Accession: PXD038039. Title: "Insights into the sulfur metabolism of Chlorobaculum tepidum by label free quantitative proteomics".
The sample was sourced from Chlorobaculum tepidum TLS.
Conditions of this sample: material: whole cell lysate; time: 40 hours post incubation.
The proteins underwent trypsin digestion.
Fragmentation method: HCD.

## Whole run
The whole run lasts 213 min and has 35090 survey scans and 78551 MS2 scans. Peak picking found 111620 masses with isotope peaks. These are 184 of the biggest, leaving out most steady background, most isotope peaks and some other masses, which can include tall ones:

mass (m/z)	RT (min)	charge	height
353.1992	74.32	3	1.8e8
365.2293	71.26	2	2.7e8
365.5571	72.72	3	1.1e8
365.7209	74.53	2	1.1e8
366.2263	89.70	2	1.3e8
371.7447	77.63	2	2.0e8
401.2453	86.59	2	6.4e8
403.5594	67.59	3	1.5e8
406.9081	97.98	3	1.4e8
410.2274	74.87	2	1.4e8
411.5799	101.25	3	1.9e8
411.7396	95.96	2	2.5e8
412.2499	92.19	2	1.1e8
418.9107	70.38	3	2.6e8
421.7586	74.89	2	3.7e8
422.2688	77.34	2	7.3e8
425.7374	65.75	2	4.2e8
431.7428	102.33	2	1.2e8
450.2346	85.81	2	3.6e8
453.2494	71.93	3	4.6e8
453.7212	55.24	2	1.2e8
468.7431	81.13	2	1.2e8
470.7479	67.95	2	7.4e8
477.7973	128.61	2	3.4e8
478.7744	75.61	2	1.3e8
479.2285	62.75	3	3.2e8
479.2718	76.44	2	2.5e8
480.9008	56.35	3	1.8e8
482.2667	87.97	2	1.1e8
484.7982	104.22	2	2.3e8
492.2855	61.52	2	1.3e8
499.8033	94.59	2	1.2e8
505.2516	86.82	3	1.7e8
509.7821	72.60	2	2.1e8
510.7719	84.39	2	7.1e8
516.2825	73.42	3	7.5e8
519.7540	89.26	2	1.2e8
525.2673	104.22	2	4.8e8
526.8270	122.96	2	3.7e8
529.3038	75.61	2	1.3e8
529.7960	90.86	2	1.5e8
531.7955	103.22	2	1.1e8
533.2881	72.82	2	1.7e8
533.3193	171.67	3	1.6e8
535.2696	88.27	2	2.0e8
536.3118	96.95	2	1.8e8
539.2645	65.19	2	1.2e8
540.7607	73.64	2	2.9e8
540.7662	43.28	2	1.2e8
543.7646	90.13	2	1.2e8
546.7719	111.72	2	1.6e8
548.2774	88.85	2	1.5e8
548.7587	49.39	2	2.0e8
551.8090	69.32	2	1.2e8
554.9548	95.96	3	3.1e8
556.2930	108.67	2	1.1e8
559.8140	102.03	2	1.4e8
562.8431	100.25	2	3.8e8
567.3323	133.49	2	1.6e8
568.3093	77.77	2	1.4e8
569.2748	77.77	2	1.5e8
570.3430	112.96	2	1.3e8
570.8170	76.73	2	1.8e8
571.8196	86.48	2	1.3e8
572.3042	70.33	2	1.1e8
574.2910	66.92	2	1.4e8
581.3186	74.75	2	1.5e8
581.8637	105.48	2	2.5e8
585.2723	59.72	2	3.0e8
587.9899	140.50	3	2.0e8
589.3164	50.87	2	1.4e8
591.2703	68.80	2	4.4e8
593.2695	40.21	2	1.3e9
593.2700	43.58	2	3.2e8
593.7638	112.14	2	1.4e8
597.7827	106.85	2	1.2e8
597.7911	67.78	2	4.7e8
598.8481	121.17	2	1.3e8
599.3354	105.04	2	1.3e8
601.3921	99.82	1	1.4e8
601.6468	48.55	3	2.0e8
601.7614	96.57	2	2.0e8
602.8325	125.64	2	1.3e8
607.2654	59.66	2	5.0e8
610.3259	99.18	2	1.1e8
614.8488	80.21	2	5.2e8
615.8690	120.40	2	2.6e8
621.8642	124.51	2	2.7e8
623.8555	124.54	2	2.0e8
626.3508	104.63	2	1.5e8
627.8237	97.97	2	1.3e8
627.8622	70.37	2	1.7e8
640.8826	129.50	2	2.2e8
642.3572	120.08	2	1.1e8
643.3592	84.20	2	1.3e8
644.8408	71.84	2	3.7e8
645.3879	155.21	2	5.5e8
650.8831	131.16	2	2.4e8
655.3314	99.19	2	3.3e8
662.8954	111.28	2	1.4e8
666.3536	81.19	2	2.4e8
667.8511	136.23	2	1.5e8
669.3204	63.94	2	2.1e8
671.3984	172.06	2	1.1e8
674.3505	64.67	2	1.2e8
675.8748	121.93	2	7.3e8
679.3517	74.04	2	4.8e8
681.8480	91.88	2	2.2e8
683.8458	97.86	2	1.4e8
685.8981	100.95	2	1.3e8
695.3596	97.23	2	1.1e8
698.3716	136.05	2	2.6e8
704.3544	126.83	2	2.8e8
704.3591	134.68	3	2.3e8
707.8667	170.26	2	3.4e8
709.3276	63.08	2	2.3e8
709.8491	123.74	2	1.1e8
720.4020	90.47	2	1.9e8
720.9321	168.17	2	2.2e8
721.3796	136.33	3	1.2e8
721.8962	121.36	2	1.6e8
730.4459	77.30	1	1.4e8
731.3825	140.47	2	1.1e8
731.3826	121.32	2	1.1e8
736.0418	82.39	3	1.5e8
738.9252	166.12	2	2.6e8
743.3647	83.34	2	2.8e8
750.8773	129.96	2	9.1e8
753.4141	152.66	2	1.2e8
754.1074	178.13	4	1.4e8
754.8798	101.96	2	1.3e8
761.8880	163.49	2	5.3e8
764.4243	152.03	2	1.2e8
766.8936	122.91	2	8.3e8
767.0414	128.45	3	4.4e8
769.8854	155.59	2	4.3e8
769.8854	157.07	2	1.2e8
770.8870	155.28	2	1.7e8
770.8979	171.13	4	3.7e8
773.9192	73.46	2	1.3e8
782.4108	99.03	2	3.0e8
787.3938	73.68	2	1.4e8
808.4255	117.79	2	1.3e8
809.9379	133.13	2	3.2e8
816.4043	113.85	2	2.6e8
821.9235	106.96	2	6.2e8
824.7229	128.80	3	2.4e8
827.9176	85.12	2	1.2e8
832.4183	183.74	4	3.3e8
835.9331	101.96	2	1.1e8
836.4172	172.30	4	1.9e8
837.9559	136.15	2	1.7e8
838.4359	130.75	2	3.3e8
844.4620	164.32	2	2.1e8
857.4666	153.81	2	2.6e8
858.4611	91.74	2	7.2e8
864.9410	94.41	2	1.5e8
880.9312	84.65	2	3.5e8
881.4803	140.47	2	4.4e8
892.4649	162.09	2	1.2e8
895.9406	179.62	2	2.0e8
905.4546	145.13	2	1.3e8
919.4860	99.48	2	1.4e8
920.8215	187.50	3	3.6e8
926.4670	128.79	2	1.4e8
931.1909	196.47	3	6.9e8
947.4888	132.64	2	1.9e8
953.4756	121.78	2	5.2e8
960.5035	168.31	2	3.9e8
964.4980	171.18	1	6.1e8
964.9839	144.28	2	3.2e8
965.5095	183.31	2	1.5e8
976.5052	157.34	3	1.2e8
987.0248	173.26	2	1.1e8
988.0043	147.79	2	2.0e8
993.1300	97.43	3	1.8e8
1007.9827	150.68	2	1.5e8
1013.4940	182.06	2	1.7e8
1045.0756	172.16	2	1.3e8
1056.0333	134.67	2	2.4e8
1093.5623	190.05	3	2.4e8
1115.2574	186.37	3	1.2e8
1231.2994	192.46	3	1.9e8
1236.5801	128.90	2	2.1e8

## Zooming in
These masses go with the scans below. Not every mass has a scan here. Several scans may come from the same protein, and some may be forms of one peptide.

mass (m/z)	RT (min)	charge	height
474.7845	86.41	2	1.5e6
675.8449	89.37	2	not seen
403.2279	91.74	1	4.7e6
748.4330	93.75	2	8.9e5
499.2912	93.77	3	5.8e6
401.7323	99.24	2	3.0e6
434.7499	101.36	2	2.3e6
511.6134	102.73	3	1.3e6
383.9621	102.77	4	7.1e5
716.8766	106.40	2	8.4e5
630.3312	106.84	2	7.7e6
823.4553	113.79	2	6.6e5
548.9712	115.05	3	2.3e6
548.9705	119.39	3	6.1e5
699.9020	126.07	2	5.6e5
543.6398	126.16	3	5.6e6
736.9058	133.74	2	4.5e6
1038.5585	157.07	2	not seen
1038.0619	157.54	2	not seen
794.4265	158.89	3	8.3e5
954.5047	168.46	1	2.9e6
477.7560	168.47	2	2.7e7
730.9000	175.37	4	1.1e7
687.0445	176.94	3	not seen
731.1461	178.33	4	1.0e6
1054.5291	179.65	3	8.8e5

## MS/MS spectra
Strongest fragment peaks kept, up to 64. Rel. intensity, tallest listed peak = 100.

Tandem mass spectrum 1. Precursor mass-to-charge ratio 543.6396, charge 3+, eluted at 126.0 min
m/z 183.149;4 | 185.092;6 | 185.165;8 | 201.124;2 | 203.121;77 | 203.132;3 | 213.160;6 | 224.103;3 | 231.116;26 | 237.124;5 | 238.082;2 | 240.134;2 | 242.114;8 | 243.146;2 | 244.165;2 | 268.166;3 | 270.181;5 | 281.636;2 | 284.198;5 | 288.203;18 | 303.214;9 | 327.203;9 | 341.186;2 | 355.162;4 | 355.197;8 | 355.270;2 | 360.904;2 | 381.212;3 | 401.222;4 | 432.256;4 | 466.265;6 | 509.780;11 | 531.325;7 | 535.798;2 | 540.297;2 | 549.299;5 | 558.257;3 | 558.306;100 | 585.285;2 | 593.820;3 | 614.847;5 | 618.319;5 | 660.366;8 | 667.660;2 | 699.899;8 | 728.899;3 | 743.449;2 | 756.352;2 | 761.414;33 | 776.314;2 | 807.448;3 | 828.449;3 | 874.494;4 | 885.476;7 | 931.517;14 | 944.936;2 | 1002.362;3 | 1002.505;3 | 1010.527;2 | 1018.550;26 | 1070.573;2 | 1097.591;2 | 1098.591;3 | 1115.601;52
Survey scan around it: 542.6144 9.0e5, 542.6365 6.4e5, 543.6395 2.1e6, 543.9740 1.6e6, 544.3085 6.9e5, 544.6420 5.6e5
Assigned peaks: 185.09 -> int. PS; 185.17 -> int. VI-CO; 203.12 -> a2; 213.16 -> int. VI; 224.10 -> int. PSG-H2O; 231.12 -> b2; 242.11 -> int. PSG; 268.17 -> int. GIP; 270.18 -> int. VIG; 284.20 -> int. IGI; 303.21 -> y2; 355.20 -> int. GIPS; 381.21 -> y6^2; 401.22 -> b4; 432.26 -> y3; 466.27 -> y8^2; 509.78 -> y9^2; 531.33 -> y4; 549.30 -> y10-H2O^2; 558.31 -> y10^2; 585.29 -> int. PSGITE; 614.85 -> y11^2; 660.37 -> y5; 699.90 -> y13^2; 761.41 -> y6; 874.49 -> y7; 931.52 -> y8; 1018.55 -> y9; 1097.59 -> y10-H2O; 1098.59 -> b11; 1115.60 -> y10
Best candidate: MVIGIPSGITEVEKR (99%)
Protein: Cell shape-determining protein MreB (mreB-1, Q8KEY5)

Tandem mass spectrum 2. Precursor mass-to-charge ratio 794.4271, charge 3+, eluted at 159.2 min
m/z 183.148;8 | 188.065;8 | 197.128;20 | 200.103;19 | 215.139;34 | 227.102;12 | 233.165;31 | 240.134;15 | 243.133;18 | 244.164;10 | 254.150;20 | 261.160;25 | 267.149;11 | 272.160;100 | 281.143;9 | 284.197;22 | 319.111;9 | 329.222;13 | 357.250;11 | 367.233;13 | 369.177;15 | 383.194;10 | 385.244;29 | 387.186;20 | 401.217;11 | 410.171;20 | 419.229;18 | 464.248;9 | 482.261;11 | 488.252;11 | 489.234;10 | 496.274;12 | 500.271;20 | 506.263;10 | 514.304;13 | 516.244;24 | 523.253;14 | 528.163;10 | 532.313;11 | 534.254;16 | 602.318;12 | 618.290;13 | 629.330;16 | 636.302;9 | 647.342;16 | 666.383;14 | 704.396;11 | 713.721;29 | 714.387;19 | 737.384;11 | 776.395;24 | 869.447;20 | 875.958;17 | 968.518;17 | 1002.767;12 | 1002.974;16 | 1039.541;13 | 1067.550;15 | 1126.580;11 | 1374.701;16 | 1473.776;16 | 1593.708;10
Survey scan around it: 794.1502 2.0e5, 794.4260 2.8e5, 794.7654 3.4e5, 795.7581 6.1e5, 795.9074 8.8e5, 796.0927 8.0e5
Assigned peaks: 215.14 -> a2; 243.13 -> b2; 419.23 -> b4-H2O; 506.26 -> b5-H2O; 713.72 -> y21^3; 714.39 -> y7-H2O; 737.38 -> y14^2; 869.45 -> y8; 1039.54 -> y10; 1126.58 -> y11; 1374.70 -> y13; 1473.78 -> y14
Best candidate: ELPPSTIAVVTFSGLHSAANLEK (90%)
Protein: Lipoprotein, putative (CT1119, Q8KDD5)

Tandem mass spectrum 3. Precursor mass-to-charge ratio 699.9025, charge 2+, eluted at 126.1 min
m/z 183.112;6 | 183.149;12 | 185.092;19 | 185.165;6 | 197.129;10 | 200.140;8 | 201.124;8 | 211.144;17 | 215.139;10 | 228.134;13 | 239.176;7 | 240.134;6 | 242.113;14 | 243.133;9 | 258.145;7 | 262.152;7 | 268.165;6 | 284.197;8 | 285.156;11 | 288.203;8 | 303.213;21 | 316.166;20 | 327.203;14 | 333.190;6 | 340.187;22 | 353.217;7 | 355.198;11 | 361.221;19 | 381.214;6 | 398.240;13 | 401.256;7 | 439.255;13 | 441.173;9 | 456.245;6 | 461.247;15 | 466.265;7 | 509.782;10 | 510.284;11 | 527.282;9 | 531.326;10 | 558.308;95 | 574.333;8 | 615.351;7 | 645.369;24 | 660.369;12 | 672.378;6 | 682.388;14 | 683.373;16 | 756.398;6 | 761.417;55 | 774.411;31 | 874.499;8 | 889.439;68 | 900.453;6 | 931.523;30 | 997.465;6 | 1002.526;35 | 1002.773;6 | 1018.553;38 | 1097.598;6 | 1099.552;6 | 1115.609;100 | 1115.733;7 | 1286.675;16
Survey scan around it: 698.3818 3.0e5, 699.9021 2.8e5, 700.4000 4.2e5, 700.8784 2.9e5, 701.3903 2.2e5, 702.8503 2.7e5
Against scan 1, this peptide measures about 230.11 Da lighter. The peaks in common include that scan's y6^2, y7, y8, y8^2, y9, y9^2, y10 and y10^2.
Assigned peaks: 240.13 -> int. SGI-H2O; 242.11 -> int. PSG; 258.15 -> int. SGI; 268.17 -> int. GIP; 284.20 -> b3; 303.21 -> y2; 355.20 -> int. GIPS; 381.21 -> y6^2; 456.25 -> int. PSGIT; 466.27 -> y8^2; 509.78 -> y9^2; 510.28 -> y9^2 13C; 531.33 -> y4; 558.31 -> y10^2; 660.37 -> y5; 761.42 -> y6; 874.50 -> y7; 931.52 -> y8; 1018.55 -> y9; 1097.60 -> y10-H2O; 1115.61 -> y10
Best candidate: IGIPSGITEVEKR (99%)
Protein: Cell shape-determining protein MreB (mreB-1, Q8KEY5)

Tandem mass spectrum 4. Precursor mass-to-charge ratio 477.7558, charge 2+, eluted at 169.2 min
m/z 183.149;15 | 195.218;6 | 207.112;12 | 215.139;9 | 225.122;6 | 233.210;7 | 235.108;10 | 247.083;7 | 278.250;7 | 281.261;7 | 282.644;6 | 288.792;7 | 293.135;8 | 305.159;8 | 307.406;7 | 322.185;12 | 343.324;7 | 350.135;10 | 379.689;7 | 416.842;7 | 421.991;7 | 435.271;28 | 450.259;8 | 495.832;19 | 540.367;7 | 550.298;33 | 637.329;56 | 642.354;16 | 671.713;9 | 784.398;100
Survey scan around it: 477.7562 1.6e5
Assigned peaks: 207.11 -> int. FS-CO; 235.11 -> int. FS; 305.16 -> y2-NH3; 322.19 -> y2; 350.14 -> int. FSD; 435.27 -> y3; 550.30 -> y4; 637.33 -> y5; 784.40 -> y6
Best candidate: GIFSDLFR (99%)
Protein: Cell shape-determining protein MreB (mreB-1, Q8KEY5)

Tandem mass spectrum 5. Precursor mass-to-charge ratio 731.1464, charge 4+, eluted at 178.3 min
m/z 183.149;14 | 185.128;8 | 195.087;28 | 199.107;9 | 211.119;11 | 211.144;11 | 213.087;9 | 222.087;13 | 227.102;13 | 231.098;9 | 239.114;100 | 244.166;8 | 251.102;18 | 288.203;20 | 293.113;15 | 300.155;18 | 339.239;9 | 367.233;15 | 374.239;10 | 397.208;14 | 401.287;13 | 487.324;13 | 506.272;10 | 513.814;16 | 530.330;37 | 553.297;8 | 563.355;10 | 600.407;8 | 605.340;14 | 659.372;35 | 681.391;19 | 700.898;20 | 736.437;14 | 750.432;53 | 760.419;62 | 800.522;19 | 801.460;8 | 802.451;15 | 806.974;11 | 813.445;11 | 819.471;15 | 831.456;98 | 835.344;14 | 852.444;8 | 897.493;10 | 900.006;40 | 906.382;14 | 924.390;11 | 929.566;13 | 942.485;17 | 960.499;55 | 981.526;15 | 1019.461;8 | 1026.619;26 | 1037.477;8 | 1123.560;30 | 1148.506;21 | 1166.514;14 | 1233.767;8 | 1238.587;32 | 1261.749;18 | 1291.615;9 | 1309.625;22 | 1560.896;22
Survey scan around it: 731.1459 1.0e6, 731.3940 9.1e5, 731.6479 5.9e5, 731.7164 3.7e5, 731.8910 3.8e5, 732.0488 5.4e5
Assigned peaks: 183.15 -> int. PL-CO; 185.13 -> int. LA; 211.12 -> a2; 211.14 -> int. PL; 213.09 -> int. TE-H2O; 231.10 -> int. TE; 239.11 -> b2; 288.20 -> y2; 293.11 -> int. YE; 300.16 -> int. LAN[+0.9840]; 339.24 -> int. IKP; 367.23 -> int. PGIV; 397.21 -> int. PLAN[+0.9840]; 401.29 -> y3; 506.27 -> b5; 530.33 -> y4; 553.30 -> int. PLAN[+0.9840]GV; 605.34 -> b6; 659.37 -> y5; 700.90 -> b14^2; 750.43 -> b15^2; 760.42 -> y6; 801.46 -> b8-H2O; 806.97 -> b16^2; 813.45 -> y7-H2O; 819.47 -> b8; 831.46 -> y7; 900.01 -> b18^2; 942.49 -> y8-H2O; 960.50 -> y8; 1123.56 -> y9; 1238.59 -> y10; 1291.62 -> y11-H2O; 1309.63 -> y11
Best candidate: THPGIVTIKPLAN[+0.9840]GVIADYEATEELIR (90%)
Protein: Cell shape-determining protein MreB (mreB-1, Q8KEY5)

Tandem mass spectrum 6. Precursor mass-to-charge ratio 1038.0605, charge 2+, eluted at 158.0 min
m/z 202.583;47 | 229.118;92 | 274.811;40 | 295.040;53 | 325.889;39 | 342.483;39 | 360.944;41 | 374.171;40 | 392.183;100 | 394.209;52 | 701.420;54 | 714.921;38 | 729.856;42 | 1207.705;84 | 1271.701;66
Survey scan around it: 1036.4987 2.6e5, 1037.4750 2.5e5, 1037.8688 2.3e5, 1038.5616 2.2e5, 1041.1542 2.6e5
Assigned peaks: 229.12 -> b2; 374.17 -> b3-H2O; 392.18 -> b3; 701.42 -> y7; 1207.71 -> y13-CH4SO; 1271.70 -> y13
Best candidate: EVYLVAEPM[+15.9949]AAAIGIGIDVK (60%) / another sequence or form (40%)
Protein: Cell shape-determining protein MreB (mreB-1, Q8KEY5), if the peptide is right

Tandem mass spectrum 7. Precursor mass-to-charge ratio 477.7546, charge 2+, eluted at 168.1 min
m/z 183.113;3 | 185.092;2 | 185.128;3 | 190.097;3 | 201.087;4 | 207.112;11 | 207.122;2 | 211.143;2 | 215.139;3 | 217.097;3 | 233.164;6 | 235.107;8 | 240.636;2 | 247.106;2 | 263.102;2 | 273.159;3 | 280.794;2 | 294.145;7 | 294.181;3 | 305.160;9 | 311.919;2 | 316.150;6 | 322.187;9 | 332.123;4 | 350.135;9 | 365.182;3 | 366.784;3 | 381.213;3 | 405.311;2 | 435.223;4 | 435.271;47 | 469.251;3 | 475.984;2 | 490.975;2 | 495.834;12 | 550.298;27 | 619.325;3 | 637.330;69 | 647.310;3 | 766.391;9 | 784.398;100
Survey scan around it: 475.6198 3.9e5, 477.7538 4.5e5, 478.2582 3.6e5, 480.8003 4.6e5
Same precursor as scan 4. Shared peaks include scan 4's y2, y3, y4, y5 and y6.
Assigned peaks: 207.11 -> int. FS-CO; 217.10 -> int. FS-H2O; 235.11 -> int. FS; 305.16 -> y2-NH3; 316.15 -> int. SDL; 322.19 -> y2; 332.12 -> int. FSD-H2O; 350.14 -> int. FSD; 435.27 -> y3; 550.30 -> y4; 619.33 -> y5-H2O; 637.33 -> y5; 766.39 -> y6-H2O; 784.40 -> y6
Best candidate: GIFSDLFR (99%)
Protein: Cell shape-determining protein MreB (mreB-1, Q8KEY5)

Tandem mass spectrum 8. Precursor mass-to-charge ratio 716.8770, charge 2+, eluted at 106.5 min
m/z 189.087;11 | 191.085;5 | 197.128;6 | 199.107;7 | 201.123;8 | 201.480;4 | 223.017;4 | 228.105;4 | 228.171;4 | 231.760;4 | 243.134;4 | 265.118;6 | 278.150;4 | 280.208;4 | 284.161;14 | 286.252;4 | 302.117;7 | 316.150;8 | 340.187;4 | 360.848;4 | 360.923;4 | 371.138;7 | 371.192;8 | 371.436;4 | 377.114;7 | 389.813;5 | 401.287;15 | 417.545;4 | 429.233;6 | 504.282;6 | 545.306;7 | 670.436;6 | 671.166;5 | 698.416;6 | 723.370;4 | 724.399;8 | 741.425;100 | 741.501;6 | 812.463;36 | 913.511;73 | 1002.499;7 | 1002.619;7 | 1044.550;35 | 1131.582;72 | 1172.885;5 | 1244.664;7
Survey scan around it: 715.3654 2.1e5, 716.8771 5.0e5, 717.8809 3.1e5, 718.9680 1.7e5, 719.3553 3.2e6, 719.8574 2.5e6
Assigned peaks: 189.09 -> b2; 197.13 -> int. PV; 201.12 -> int. SI; 284.16 -> b3-H2O; 371.19 -> b4-H2O; 545.31 -> y4; 724.40 -> y6-NH3; 741.43 -> y6; 812.46 -> y7; 913.51 -> y8; 1044.55 -> y9; 1131.58 -> y10; 1244.66 -> y11
Best candidate: TSISMTAPVLQER (99%)
Protein: Lipoprotein, putative (CT1119, Q8KDD5)

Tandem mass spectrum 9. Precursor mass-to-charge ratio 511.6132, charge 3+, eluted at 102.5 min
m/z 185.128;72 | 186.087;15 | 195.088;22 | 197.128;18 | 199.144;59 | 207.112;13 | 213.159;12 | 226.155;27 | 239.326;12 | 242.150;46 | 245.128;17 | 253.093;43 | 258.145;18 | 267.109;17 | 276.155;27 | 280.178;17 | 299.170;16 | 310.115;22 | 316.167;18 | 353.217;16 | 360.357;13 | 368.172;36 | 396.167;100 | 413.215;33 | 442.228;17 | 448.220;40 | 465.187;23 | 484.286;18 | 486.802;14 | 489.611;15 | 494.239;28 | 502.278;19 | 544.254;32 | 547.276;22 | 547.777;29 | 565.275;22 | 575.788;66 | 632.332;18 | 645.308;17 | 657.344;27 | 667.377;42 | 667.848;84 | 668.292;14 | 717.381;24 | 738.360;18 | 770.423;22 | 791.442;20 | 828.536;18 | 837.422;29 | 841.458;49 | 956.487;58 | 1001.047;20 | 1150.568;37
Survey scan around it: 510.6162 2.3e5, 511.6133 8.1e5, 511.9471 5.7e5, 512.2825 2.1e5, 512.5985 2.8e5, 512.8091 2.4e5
Assigned peaks: 199.14 -> b2; 207.11 -> y3^2; 242.15 -> int. AIG; 258.15 -> y2-H2O; 276.16 -> y2; 310.12 -> int. GHD; 413.22 -> y3; 544.25 -> y4; 547.28 -> y9^2; 547.78 -> y9^2 13C; 575.79 -> y10^2; 632.33 -> y11^2; 657.34 -> y5; 667.85 -> y12^2; 717.38 -> y13^2; 770.42 -> y6; 841.46 -> y7; 956.49 -> y8; 1150.57 -> y10
Best candidate: VVAIGHDALLMHEK (99%)
Protein: Cell shape-determining protein MreB (mreB-1, Q8KEY5)

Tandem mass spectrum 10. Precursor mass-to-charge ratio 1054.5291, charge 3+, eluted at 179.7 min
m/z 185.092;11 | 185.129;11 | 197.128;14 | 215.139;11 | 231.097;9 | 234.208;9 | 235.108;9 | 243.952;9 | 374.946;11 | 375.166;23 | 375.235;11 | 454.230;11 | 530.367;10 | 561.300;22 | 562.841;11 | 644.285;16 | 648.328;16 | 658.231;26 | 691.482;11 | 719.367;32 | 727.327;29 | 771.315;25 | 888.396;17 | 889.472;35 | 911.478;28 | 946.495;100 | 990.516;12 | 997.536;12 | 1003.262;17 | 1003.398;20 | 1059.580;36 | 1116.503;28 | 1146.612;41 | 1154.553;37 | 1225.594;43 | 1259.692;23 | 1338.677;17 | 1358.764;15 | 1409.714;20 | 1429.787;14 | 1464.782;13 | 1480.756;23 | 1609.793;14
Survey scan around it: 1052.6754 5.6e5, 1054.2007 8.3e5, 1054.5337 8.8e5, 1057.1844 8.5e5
Assigned peaks: 185.13 -> int. IA; 231.10 -> int. TE; 375.24 -> y3; 561.30 -> y5; 648.33 -> y6; 658.23 -> b6-H2O; 719.37 -> y7; 771.32 -> b7-H2O; 888.40 -> b8; 889.47 -> y9; 946.50 -> y10; 1059.58 -> y11; 1116.50 -> b10; 1146.61 -> y12; 1259.69 -> y13; 1358.76 -> y14
Best candidate: EPMGNM[+15.9949]IVDIGGGTTEIAVISLGGIASGESLR as its M+1 isotope (55%) / EPM[+15.9949]GNMIVDIGGGTTEIAVISLGGIASGESLR as its M+1 isotope (35%)
Protein: Cell shape-determining protein MreB (mreB-1, Q8KEY5)

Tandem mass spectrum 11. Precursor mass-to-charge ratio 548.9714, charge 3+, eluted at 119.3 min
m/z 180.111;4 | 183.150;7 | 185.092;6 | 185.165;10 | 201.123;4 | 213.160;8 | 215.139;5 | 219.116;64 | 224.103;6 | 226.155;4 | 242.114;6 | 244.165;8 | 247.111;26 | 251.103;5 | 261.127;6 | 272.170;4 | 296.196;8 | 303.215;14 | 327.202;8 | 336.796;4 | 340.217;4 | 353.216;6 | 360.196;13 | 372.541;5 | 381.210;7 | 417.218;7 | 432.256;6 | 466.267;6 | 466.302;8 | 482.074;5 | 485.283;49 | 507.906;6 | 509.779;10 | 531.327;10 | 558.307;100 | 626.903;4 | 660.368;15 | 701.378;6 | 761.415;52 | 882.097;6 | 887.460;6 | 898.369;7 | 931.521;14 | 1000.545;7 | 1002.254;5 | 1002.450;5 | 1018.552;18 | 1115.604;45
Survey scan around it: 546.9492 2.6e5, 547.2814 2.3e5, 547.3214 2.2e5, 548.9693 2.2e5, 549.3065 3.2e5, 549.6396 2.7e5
Compared with scan 1, this peptide measures about 16.00 Da heavier. Shared peaks include that scan's y6, y6^2, y8, y8^2, y9, y9^2, y10 and y10^2. Moved by the same mass: that scan's b2 to 247.11, b4 to 417.22.
Assigned peaks: 185.09 -> int. PS; 185.17 -> int. VI-CO; 213.16 -> int. VI; 215.14 -> int. IT; 219.12 -> a2; 224.10 -> int. PSG-H2O; 242.11 -> int. PSG; 247.11 -> b2; 296.20 -> b3-CH4SO; 303.22 -> y2; 353.22 -> b4-CH4SO; 360.20 -> b3; 381.21 -> y6^2; 417.22 -> b4; 432.26 -> y3; 466.27 -> y8^2; 466.30 -> b5-CH4SO; 509.78 -> y9^2; 531.33 -> y4; 558.31 -> y10^2; 660.37 -> y5; 761.42 -> y6; 931.52 -> y8; 1000.55 -> y9-H2O; 1018.55 -> y9; 1115.60 -> y10
Best candidate: M[+15.9949]VIGIPSGITEVEKR (99%)
Protein: Cell shape-determining protein MreB (mreB-1, Q8KEY5)

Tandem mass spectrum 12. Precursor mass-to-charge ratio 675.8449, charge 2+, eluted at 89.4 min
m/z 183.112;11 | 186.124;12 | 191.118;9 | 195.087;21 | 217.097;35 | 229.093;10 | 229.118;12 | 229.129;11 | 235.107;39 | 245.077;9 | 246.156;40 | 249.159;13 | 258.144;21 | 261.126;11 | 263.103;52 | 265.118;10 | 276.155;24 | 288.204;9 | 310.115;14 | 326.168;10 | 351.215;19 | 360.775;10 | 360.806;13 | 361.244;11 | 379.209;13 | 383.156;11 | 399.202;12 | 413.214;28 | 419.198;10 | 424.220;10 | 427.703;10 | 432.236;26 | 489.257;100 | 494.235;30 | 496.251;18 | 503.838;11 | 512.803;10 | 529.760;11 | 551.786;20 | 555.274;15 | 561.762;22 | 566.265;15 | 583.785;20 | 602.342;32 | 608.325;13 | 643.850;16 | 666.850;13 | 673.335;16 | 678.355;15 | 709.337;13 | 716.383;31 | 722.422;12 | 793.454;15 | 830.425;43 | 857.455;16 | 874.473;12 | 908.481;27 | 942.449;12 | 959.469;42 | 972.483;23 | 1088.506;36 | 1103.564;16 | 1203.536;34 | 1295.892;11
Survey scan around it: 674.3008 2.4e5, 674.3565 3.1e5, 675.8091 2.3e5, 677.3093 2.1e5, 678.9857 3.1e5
Assigned peaks: 258.14 -> y2-H2O; 276.16 -> y2; 351.22 -> a4; 379.21 -> b4; 413.21 -> y3; 494.24 -> b5; 496.25 -> y4-CH4SO; 551.79 -> y10-CH4SO^2; 555.27 -> y9^2; 583.79 -> y10^2; 643.85 -> prec-CH4SO^2; 673.34 -> y5; 678.36 -> b7; 722.42 -> y6-CH4SO; 793.45 -> y7-CH4SO; 857.46 -> y7; 874.47 -> b9-CH4SO; 908.48 -> y8-CH4SO; 972.48 -> y8
Best candidate: AIGHDALLM[+15.9949]HEK (99%)
Protein: Cell shape-determining protein MreB (mreB-1, Q8KEY5)

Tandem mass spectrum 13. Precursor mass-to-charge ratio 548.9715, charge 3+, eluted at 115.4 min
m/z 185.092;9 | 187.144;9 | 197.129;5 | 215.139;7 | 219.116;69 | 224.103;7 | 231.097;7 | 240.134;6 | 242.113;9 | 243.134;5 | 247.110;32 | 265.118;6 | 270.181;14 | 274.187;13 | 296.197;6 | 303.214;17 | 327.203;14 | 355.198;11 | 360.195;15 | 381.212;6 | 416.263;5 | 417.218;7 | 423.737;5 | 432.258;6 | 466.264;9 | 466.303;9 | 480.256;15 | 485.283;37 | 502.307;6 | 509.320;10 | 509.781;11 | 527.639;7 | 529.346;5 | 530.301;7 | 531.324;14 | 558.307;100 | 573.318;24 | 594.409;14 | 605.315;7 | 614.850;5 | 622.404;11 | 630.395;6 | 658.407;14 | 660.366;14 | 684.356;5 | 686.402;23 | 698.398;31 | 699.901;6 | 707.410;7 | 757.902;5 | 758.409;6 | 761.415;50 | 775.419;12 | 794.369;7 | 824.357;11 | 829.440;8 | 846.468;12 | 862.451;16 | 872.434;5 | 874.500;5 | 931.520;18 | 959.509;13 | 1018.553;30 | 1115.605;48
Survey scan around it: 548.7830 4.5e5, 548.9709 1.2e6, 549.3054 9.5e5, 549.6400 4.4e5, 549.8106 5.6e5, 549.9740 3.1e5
The same precursor as scan 11, but 4 min earlier. Shared peaks include that scan's y6, y6^2, y8, y8^2, y9, y9^2, y10 and y10^2.
Assigned peaks: 185.09 -> int. PS; 187.14 -> int. IT-CO; 197.13 -> int. IT-H2O; 215.14 -> int. IT; 219.12 -> a2; 224.10 -> int. PSG-H2O; 231.10 -> int. TE; 242.11 -> int. PSG; 247.11 -> b2; 270.18 -> int. VIG; 296.20 -> b3-CH4SO; 303.21 -> y2; 355.20 -> int. GIPS; 360.20 -> b3; 381.21 -> y6^2; 417.22 -> b4; 432.26 -> y3; 466.26 -> y8^2; 466.30 -> b5-CH4SO; 502.31 -> a5; 509.78 -> y9^2; 527.64 -> prec-CH4SO^3; 530.30 -> b5; 531.32 -> y4; 558.31 -> y10^2; 614.85 -> y11^2; 660.37 -> y5; 699.90 -> y13^2; 707.41 -> b8-CH4SO; 761.42 -> y6; 874.50 -> y7; 931.52 -> y8; 1018.55 -> y9; 1115.61 -> y10
Best candidate: M[+15.9949]VIGIPSGITEVEKR (99%)
Protein: Cell shape-determining protein MreB (mreB-1, Q8KEY5)

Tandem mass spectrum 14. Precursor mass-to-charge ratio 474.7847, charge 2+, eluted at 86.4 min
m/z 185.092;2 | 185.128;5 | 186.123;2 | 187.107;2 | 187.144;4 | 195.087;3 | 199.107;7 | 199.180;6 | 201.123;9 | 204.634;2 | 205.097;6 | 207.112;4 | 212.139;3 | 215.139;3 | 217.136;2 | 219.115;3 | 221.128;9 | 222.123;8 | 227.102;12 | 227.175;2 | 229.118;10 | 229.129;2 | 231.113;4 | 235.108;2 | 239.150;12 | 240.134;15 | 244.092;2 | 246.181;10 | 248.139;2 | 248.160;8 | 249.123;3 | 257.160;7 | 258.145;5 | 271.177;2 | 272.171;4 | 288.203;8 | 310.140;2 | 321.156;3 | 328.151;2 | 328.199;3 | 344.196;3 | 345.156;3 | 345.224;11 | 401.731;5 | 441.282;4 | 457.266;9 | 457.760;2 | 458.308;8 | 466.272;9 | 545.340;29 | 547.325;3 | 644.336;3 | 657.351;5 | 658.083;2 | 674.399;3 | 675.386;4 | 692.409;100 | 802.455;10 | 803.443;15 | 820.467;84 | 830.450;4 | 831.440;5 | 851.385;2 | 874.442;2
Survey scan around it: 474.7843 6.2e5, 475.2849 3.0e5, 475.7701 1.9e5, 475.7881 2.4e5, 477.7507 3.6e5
Assigned peaks: 201.12 -> int. SL; 207.11 -> int. FS-CO; 235.11 -> int. FS; 239.15 -> b2-H2O; 240.13 -> b2-NH3; 257.16 -> b2; 258.15 -> int. SLG; 271.18 -> y2-NH3; 288.20 -> y2; 328.20 -> y3-NH3; 345.22 -> y3; 401.73 -> y7-H2O^2; 441.28 -> y4-NH3; 458.31 -> y4; 466.27 -> prec-NH3^2; 545.34 -> y5; 644.34 -> b6-NH3; 674.40 -> y6-H2O; 675.39 -> y6-NH3; 692.41 -> y6; 802.46 -> y7-H2O; 803.44 -> y7-NH3; 820.47 -> y7
Best candidate: KQFSLGIR (99%)
Protein: Cell shape-determining protein MreB (mreB-1, Q8KEY5)

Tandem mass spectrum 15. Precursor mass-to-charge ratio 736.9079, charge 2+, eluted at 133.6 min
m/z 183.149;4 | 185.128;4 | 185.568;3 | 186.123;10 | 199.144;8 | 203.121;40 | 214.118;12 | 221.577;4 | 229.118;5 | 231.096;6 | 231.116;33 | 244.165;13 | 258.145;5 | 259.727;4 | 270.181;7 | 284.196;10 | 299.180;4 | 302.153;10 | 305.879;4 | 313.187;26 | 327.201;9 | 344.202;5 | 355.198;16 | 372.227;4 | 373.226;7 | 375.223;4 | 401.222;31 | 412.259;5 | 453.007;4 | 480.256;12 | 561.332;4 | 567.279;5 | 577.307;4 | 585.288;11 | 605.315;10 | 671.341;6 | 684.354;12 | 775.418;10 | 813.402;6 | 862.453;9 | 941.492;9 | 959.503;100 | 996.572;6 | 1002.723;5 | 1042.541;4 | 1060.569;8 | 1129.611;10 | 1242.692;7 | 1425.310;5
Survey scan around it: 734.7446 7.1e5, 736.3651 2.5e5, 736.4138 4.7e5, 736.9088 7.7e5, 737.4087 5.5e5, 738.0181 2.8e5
Against scan 1, this peptide measures about 156.10 Da lighter. The peaks in common include scan 1's b2 and b4. Moved by the same mass: that scan's y4 to 375.22 (y3 here), y6 to 605.32 (y5 here), y8 to 775.42 (y7 here), y9 to 862.45 (y8 here), y10 to 959.50 (y9 here).
Assigned peaks: 203.12 -> a2; 229.12 -> int. EV; 231.10 -> int. TE; 231.12 -> b2; 258.15 -> y2-H2O; 270.18 -> int. VIG; 284.20 -> int. IGI; 344.20 -> b3; 355.20 -> int. GIPS; 373.23 -> a4; 375.22 -> y3; 401.22 -> b4; 480.26 -> y9^2; 585.29 -> int. PSGITE; 605.32 -> y5; 775.42 -> y7; 862.45 -> y8; 941.49 -> y9-H2O; 959.50 -> y9; 1129.61 -> y11; 1242.69 -> y12
Best candidate: MVIGIPSGITEVEK (99%)
Protein: Cell shape-determining protein MreB (mreB-1, Q8KEY5)

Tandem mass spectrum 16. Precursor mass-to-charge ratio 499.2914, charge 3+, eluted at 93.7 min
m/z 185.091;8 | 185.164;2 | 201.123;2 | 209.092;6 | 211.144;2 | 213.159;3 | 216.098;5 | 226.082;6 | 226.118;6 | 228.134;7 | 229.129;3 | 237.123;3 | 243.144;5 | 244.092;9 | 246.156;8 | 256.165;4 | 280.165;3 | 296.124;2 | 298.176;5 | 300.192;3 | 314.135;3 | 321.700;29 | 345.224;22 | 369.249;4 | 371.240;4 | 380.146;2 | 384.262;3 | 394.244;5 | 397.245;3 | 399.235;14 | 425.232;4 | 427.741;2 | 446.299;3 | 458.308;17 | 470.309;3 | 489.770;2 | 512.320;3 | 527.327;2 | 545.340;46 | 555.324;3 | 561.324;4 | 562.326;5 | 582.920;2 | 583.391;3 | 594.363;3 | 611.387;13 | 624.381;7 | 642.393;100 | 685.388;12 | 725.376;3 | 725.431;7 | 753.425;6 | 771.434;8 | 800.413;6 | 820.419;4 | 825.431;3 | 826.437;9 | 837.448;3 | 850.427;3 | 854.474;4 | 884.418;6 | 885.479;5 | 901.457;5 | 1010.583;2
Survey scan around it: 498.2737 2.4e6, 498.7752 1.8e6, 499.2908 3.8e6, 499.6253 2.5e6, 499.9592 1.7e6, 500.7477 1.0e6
Assigned peaks: 185.09 -> int. PS; 185.16 -> int. VL-CO; 201.12 -> int. SI; 213.16 -> int. VL; 216.10 -> int. NE-CO; 226.08 -> int. NE-H2O; 226.12 -> b2-NH3; 228.13 -> int. LN; 229.13 -> y2-NH3; 243.14 -> b2; 244.09 -> int. NE; 246.16 -> y2; 256.17 -> int. GVV; 280.17 -> int. PSI-H2O; 296.12 -> int. EPS-H2O; 298.18 -> int. PSI; 300.19 -> int. SIV; 314.14 -> int. EPS; 321.70 -> y6^2; 345.22 -> y3; 369.25 -> int. GVVL; 371.24 -> a4; 384.26 -> int. KGVV; 397.25 -> int. PSIV; 399.24 -> b4; 427.74 -> b8^2; 458.31 -> y4; 527.33 -> y5-H2O; 545.34 -> y5; 583.39 -> a6; 594.36 -> b6-NH3; 611.39 -> b6; 624.38 -> y6-H2O; 642.39 -> y6; 725.43 -> b7; 753.43 -> y7-H2O; 771.43 -> y7; 837.45 -> b8-NH3; 854.47 -> b8; 885.48 -> y8
Best candidate: NKGVVLNEPSIVAR (99%)
Protein: Cell shape-determining protein MreB (mreB-1, Q8KEY5)

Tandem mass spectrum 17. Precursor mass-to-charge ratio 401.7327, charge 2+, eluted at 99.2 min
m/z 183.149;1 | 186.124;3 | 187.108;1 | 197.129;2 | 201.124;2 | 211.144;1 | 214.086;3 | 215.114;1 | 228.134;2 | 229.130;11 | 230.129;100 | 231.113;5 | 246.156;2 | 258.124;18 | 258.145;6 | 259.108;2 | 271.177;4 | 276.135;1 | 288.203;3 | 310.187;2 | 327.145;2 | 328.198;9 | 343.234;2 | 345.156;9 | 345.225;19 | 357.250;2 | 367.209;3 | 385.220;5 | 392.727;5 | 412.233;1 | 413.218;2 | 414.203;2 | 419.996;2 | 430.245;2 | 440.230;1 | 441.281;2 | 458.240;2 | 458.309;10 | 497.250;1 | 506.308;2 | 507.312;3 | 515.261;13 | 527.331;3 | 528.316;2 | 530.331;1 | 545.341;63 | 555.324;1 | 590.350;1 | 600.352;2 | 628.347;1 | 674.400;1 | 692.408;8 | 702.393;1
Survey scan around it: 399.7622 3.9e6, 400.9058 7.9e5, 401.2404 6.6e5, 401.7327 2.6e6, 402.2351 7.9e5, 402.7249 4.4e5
Assigned peaks: none made
Best candidate: unknown

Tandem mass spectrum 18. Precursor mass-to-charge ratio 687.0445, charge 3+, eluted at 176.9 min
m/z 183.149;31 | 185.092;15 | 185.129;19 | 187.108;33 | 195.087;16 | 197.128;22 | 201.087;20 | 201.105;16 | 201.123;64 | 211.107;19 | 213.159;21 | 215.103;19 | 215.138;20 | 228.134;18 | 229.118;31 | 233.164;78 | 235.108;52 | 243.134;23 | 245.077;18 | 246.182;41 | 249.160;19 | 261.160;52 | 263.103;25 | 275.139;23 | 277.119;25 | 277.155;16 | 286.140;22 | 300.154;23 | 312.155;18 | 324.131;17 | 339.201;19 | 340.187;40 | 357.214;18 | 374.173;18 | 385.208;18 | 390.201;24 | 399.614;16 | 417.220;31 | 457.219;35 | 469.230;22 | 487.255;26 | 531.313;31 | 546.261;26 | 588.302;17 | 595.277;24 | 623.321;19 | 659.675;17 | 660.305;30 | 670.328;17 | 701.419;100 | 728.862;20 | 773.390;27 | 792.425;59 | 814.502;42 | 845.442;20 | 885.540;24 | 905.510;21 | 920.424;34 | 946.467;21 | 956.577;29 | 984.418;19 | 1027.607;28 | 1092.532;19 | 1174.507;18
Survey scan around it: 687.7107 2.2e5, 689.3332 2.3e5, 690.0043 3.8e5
Assigned peaks: 201.12 -> a2; 211.11 -> b2-H2O; 228.13 -> int. GIG; 229.12 -> b2; 246.18 -> y2; 286.14 -> int. GID; 300.15 -> int. VAE; 374.17 -> b3-H2O; 385.21 -> int. GIDV; 487.26 -> b4-H2O; 531.31 -> y5; 701.42 -> y7; 814.50 -> y8; 885.54 -> y9; 956.58 -> y10; 1027.61 -> y11
Best candidate: EVYLVAEPMAAAIGIGIDVK (90%)
Protein: Cell shape-determining protein MreB (mreB-1, Q8KEY5)

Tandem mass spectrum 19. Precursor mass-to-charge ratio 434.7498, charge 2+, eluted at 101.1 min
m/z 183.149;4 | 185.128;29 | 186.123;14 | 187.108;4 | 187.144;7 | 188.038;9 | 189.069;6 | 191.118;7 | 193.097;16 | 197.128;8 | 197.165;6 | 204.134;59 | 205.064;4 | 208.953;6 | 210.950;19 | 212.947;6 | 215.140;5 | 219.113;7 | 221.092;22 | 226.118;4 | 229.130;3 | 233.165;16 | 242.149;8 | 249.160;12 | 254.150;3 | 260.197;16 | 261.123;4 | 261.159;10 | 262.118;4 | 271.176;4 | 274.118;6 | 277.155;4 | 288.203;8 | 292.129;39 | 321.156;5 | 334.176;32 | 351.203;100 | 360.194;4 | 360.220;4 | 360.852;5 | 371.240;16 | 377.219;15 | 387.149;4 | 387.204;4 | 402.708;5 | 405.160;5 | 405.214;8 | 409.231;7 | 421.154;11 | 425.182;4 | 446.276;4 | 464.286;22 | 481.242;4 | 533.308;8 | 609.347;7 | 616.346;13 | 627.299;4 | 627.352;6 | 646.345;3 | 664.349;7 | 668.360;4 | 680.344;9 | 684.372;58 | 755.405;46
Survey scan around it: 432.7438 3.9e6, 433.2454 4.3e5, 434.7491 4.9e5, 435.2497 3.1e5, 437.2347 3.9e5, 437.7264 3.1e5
Assigned peaks: 185.13 -> b2; 186.12 -> y2-H2O; 187.11 -> y2-NH3; 193.10 -> int. GY-CO; 204.13 -> y2; 221.09 -> int. GY; 233.17 -> int. IF-CO; 242.15 -> b3; 249.16 -> int. YI-CO; 261.16 -> int. IF; 277.16 -> int. YI; 292.13 -> int. AGY; 334.18 -> y3-NH3; 351.20 -> y3; 377.22 -> a4; 387.20 -> b4-H2O; 405.21 -> b4; 446.28 -> y4-H2O; 464.29 -> y4; 481.24 -> int. GYIF; 627.35 -> y5; 684.37 -> y6; 755.41 -> y7
Best candidate: LAGYIFGK (99%)
Protein: Lipoprotein, putative (CT1119, Q8KDD5)

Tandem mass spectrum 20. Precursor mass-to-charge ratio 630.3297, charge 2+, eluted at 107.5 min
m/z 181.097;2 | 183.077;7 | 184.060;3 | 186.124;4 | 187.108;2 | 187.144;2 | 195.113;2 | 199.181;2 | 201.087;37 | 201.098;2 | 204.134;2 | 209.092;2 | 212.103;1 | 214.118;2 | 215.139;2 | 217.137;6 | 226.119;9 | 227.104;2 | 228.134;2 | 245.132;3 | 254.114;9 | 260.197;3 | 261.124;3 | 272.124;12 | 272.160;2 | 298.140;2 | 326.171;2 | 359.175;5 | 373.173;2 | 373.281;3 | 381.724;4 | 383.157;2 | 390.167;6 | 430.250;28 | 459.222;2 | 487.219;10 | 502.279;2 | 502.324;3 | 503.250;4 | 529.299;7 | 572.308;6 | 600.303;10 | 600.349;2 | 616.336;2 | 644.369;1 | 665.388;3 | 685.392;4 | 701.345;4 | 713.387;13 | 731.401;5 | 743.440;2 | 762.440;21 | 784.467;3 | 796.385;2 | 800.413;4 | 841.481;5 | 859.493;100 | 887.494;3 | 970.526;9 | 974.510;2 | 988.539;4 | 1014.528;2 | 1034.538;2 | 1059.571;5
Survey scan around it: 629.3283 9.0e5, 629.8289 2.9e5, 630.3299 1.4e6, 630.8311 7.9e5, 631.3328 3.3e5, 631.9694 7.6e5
Assigned peaks: 183.08 -> b2-H2O; 195.11 -> int. PP; 201.09 -> b2; 209.09 -> int. EP-H2O; 227.10 -> int. EP; 254.11 -> b3-H2O; 260.20 -> y2; 261.12 -> int. PY; 272.12 -> b3; 298.14 -> int. AEP; 373.28 -> y3; 381.72 -> y6^2; 383.16 -> b4-H2O; 390.17 -> int. PYE; 430.25 -> y7^2; 487.22 -> int. EPPY; 502.32 -> y4; 503.25 -> int. PYEL; 600.30 -> int. PPYEL; 616.34 -> int. PYELL; 665.39 -> y5; 713.39 -> int. PPYELL; 762.44 -> y6; 841.48 -> y7-H2O; 859.49 -> y7; 970.53 -> y8-H2O; 988.54 -> y8; 1059.57 -> y9
Best candidate: EAAEPPYELLK (99%)
Protein: Lipoprotein, putative (CT1119, Q8KDD5)
Likely interfering peptide: LLM[+15.9949]GSVAEAVVR, charge 2, m/z 630.85; its peaks: 644.37 -> y6; 743.44 -> y7; 887.49 -> y9; 1034.54 -> y10

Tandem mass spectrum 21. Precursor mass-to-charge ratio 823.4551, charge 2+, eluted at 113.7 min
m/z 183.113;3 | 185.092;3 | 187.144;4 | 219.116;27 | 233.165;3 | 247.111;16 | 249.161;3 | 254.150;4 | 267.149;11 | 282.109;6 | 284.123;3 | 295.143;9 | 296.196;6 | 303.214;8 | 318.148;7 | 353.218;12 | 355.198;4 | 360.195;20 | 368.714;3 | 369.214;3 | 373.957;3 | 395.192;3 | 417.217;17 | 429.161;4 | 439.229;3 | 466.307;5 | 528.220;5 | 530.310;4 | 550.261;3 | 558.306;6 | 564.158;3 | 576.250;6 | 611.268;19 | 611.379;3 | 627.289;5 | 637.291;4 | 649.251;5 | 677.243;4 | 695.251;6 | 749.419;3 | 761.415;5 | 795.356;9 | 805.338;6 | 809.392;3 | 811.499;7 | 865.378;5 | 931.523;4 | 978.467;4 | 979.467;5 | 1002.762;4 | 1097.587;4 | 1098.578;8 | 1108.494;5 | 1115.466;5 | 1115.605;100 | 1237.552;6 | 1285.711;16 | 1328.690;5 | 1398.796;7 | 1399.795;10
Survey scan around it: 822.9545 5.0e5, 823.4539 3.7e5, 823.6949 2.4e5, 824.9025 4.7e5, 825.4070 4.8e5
Assigned peaks: 183.11 -> b2-CH4SO; 185.09 -> int. PS; 219.12 -> a2; 247.11 -> b2; 296.20 -> b3-CH4SO; 303.21 -> y2; 353.22 -> b4-CH4SO; 355.20 -> int. GIPS; 360.20 -> b3; 417.22 -> b4; 558.31 -> y10^2; 761.42 -> y6; 931.52 -> y8; 1097.59 -> y10-H2O; 1098.58 -> y10-NH3; 1115.61 -> y10; 1285.71 -> y12; 1398.80 -> y13; 1399.80 -> y13 13C
Best candidate: M[+15.9949]VIGIPSGITEVEKR as its M+1 isotope (99%)
Protein: Cell shape-determining protein MreB (mreB-1, Q8KEY5)

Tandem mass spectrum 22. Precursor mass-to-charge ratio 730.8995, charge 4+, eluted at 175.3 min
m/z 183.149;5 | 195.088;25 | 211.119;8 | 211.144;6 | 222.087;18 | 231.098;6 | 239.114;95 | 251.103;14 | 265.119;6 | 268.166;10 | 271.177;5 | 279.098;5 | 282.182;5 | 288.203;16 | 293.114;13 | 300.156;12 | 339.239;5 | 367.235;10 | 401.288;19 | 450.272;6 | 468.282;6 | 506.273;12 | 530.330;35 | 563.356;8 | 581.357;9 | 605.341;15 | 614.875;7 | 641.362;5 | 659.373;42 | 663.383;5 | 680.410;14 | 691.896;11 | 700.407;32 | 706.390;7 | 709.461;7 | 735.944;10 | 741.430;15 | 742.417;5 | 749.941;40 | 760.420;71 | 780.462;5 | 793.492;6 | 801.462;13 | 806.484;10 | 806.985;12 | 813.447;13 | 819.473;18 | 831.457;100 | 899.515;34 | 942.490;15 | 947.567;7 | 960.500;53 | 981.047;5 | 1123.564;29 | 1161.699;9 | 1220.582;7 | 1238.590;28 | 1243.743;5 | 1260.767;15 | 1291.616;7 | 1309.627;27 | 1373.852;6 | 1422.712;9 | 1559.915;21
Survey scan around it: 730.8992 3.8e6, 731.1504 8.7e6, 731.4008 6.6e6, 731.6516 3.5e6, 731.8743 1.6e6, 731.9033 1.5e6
Relative to scan 5, the neutral mass is about 0.99 Da lighter. Recurring here: that scan's y4, y5, y6, y7, y8, y9, y10 and y11. Shifted by that mass, divided by the ion's charge: scan 5's b14^2 to 700.41, b15^2 to 749.94, b16^2 to 806.48, b18^2 to 899.52.
Assigned peaks: 183.15 -> int. PL-CO; 211.12 -> a2; 211.14 -> int. PL; 231.10 -> int. TE; 239.11 -> b2; 251.10 -> int. DY-CO; 265.12 -> int. YE-CO; 268.17 -> int. PGI; 271.18 -> y2-NH3; 279.10 -> int. DY; 282.18 -> int. PLA; 288.20 -> y2; 293.11 -> int. YE; 300.16 -> int. IAD; 339.24 -> int. IKP; 367.24 -> int. PGIV; 401.29 -> y3; 468.28 -> int. PGIVT; 506.27 -> b5; 530.33 -> y4; 605.34 -> b6; 614.88 -> b12^2; 641.36 -> y5-H2O; 659.37 -> y5; 663.38 -> b13-NH3^2; 691.90 -> b14-NH3^2; 700.41 -> b14^2; 706.39 -> b7; 741.43 -> b15-NH3^2; 742.42 -> y6-H2O; 749.94 -> b15^2; 760.42 -> y6; 801.46 -> b8-H2O; 806.48 -> b16^2; 806.99 -> b16^2 13C; 813.45 -> y7-H2O; 819.47 -> b8; 831.46 -> y7; 899.52 -> b18^2; 942.49 -> y8-H2O; 947.57 -> b9; 960.50 -> y8; 981.05 -> b19^2; 1123.56 -> y9; 1220.58 -> y10-H2O; 1238.59 -> y10; 1291.62 -> y11-H2O; 1309.63 -> y11; 1422.71 -> y12
Best candidate: THPGIVTIKPLANGVIADYEATEELIR (99%)
Protein: Cell shape-determining protein MreB (mreB-1, Q8KEY5)

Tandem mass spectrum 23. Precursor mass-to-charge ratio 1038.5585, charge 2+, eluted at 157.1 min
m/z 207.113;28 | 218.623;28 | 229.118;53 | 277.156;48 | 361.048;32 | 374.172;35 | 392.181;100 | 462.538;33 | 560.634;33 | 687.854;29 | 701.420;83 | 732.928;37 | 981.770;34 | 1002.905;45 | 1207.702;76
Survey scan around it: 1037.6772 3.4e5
Assigned peaks: 229.12 -> b2; 374.17 -> b3-H2O; 392.18 -> b3; 701.42 -> y7; 1207.70 -> y13-CH4SO
Best candidate: EVYLVAEPM[+15.9949]AAAIGIGIDVK as its M+1 isotope (60%) / another sequence or form (40%)
Protein: Cell shape-determining protein MreB (mreB-1, Q8KEY5), if the peptide is right

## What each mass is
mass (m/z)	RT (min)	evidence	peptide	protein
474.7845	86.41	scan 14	KQFSLGIR	mreB-1
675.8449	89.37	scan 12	AIGHDALLM[+15.9949]HEK	mreB-1
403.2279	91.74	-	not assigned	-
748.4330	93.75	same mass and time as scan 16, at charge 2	NKGVVLNEPSIVAR	mreB-1
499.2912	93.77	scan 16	NKGVVLNEPSIVAR	mreB-1
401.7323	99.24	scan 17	not assigned	-
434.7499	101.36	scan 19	LAGYIFGK	Lipoprotein, putative (Q8KDD5)
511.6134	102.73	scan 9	VVAIGHDALLMHEK	mreB-1
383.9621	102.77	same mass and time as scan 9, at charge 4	VVAIGHDALLMHEK	mreB-1
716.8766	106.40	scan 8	TSISMTAPVLQER	Lipoprotein, putative (Q8KDD5)
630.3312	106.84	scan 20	EAAEPPYELLK	Lipoprotein, putative (Q8KDD5)
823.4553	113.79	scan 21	M[+15.9949]VIGIPSGITEVEKR as its M+1 isotope	mreB-1
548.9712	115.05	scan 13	M[+15.9949]VIGIPSGITEVEKR	mreB-1
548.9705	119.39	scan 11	M[+15.9949]VIGIPSGITEVEKR	mreB-1
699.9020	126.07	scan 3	IGIPSGITEVEKR	mreB-1
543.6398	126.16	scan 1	MVIGIPSGITEVEKR	mreB-1
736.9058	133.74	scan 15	MVIGIPSGITEVEK	mreB-1
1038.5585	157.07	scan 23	EVYLVAEPM[+15.9949]AAAIGIGIDVK as its M+1 isotope (uncertain)	mreB-1, if the peptide is right
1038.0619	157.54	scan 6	EVYLVAEPM[+15.9949]AAAIGIGIDVK (uncertain)	mreB-1, if the peptide is right
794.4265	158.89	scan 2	ELPPSTIAVVTFSGLHSAANLEK	Lipoprotein, putative (Q8KDD5)
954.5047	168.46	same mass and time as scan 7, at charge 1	GIFSDLFR	mreB-1
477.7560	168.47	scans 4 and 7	GIFSDLFR	mreB-1
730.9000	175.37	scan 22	THPGIVTIKPLANGVIADYEATEELIR	mreB-1
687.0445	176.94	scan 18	EVYLVAEPMAAAIGIGIDVK	mreB-1
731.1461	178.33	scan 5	THPGIVTIKPLAN[+0.9840]GVIADYEATEELIR	mreB-1
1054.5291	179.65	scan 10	EPMGNM[+15.9949]IVDIGGGTTEIAVISLGGIASGESLR as its M+1 isotope (site uncertain)	mreB-1

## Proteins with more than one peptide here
- Scans 1, 3, 4, 5, 7, 9, 10, 11, 12, 13, 14, 15, 16, 18, 21 and 22: 11 peptides of Cell shape-determining protein MreB (mreB-1, Q8KEY5). These scans cover residues 2-9, 26-39, 46-86, 94-101, 103-117 and 130-181 of its 342 residues. Scans 6 and 23 may belong here too.
- Scans 2, 8, 19 and 20: 4 peptides of Lipoprotein, putative (CT1119, Q8KDD5). These scans cover residues 23-33, 69-76, 81-93 and 140-162 of its 215 residues.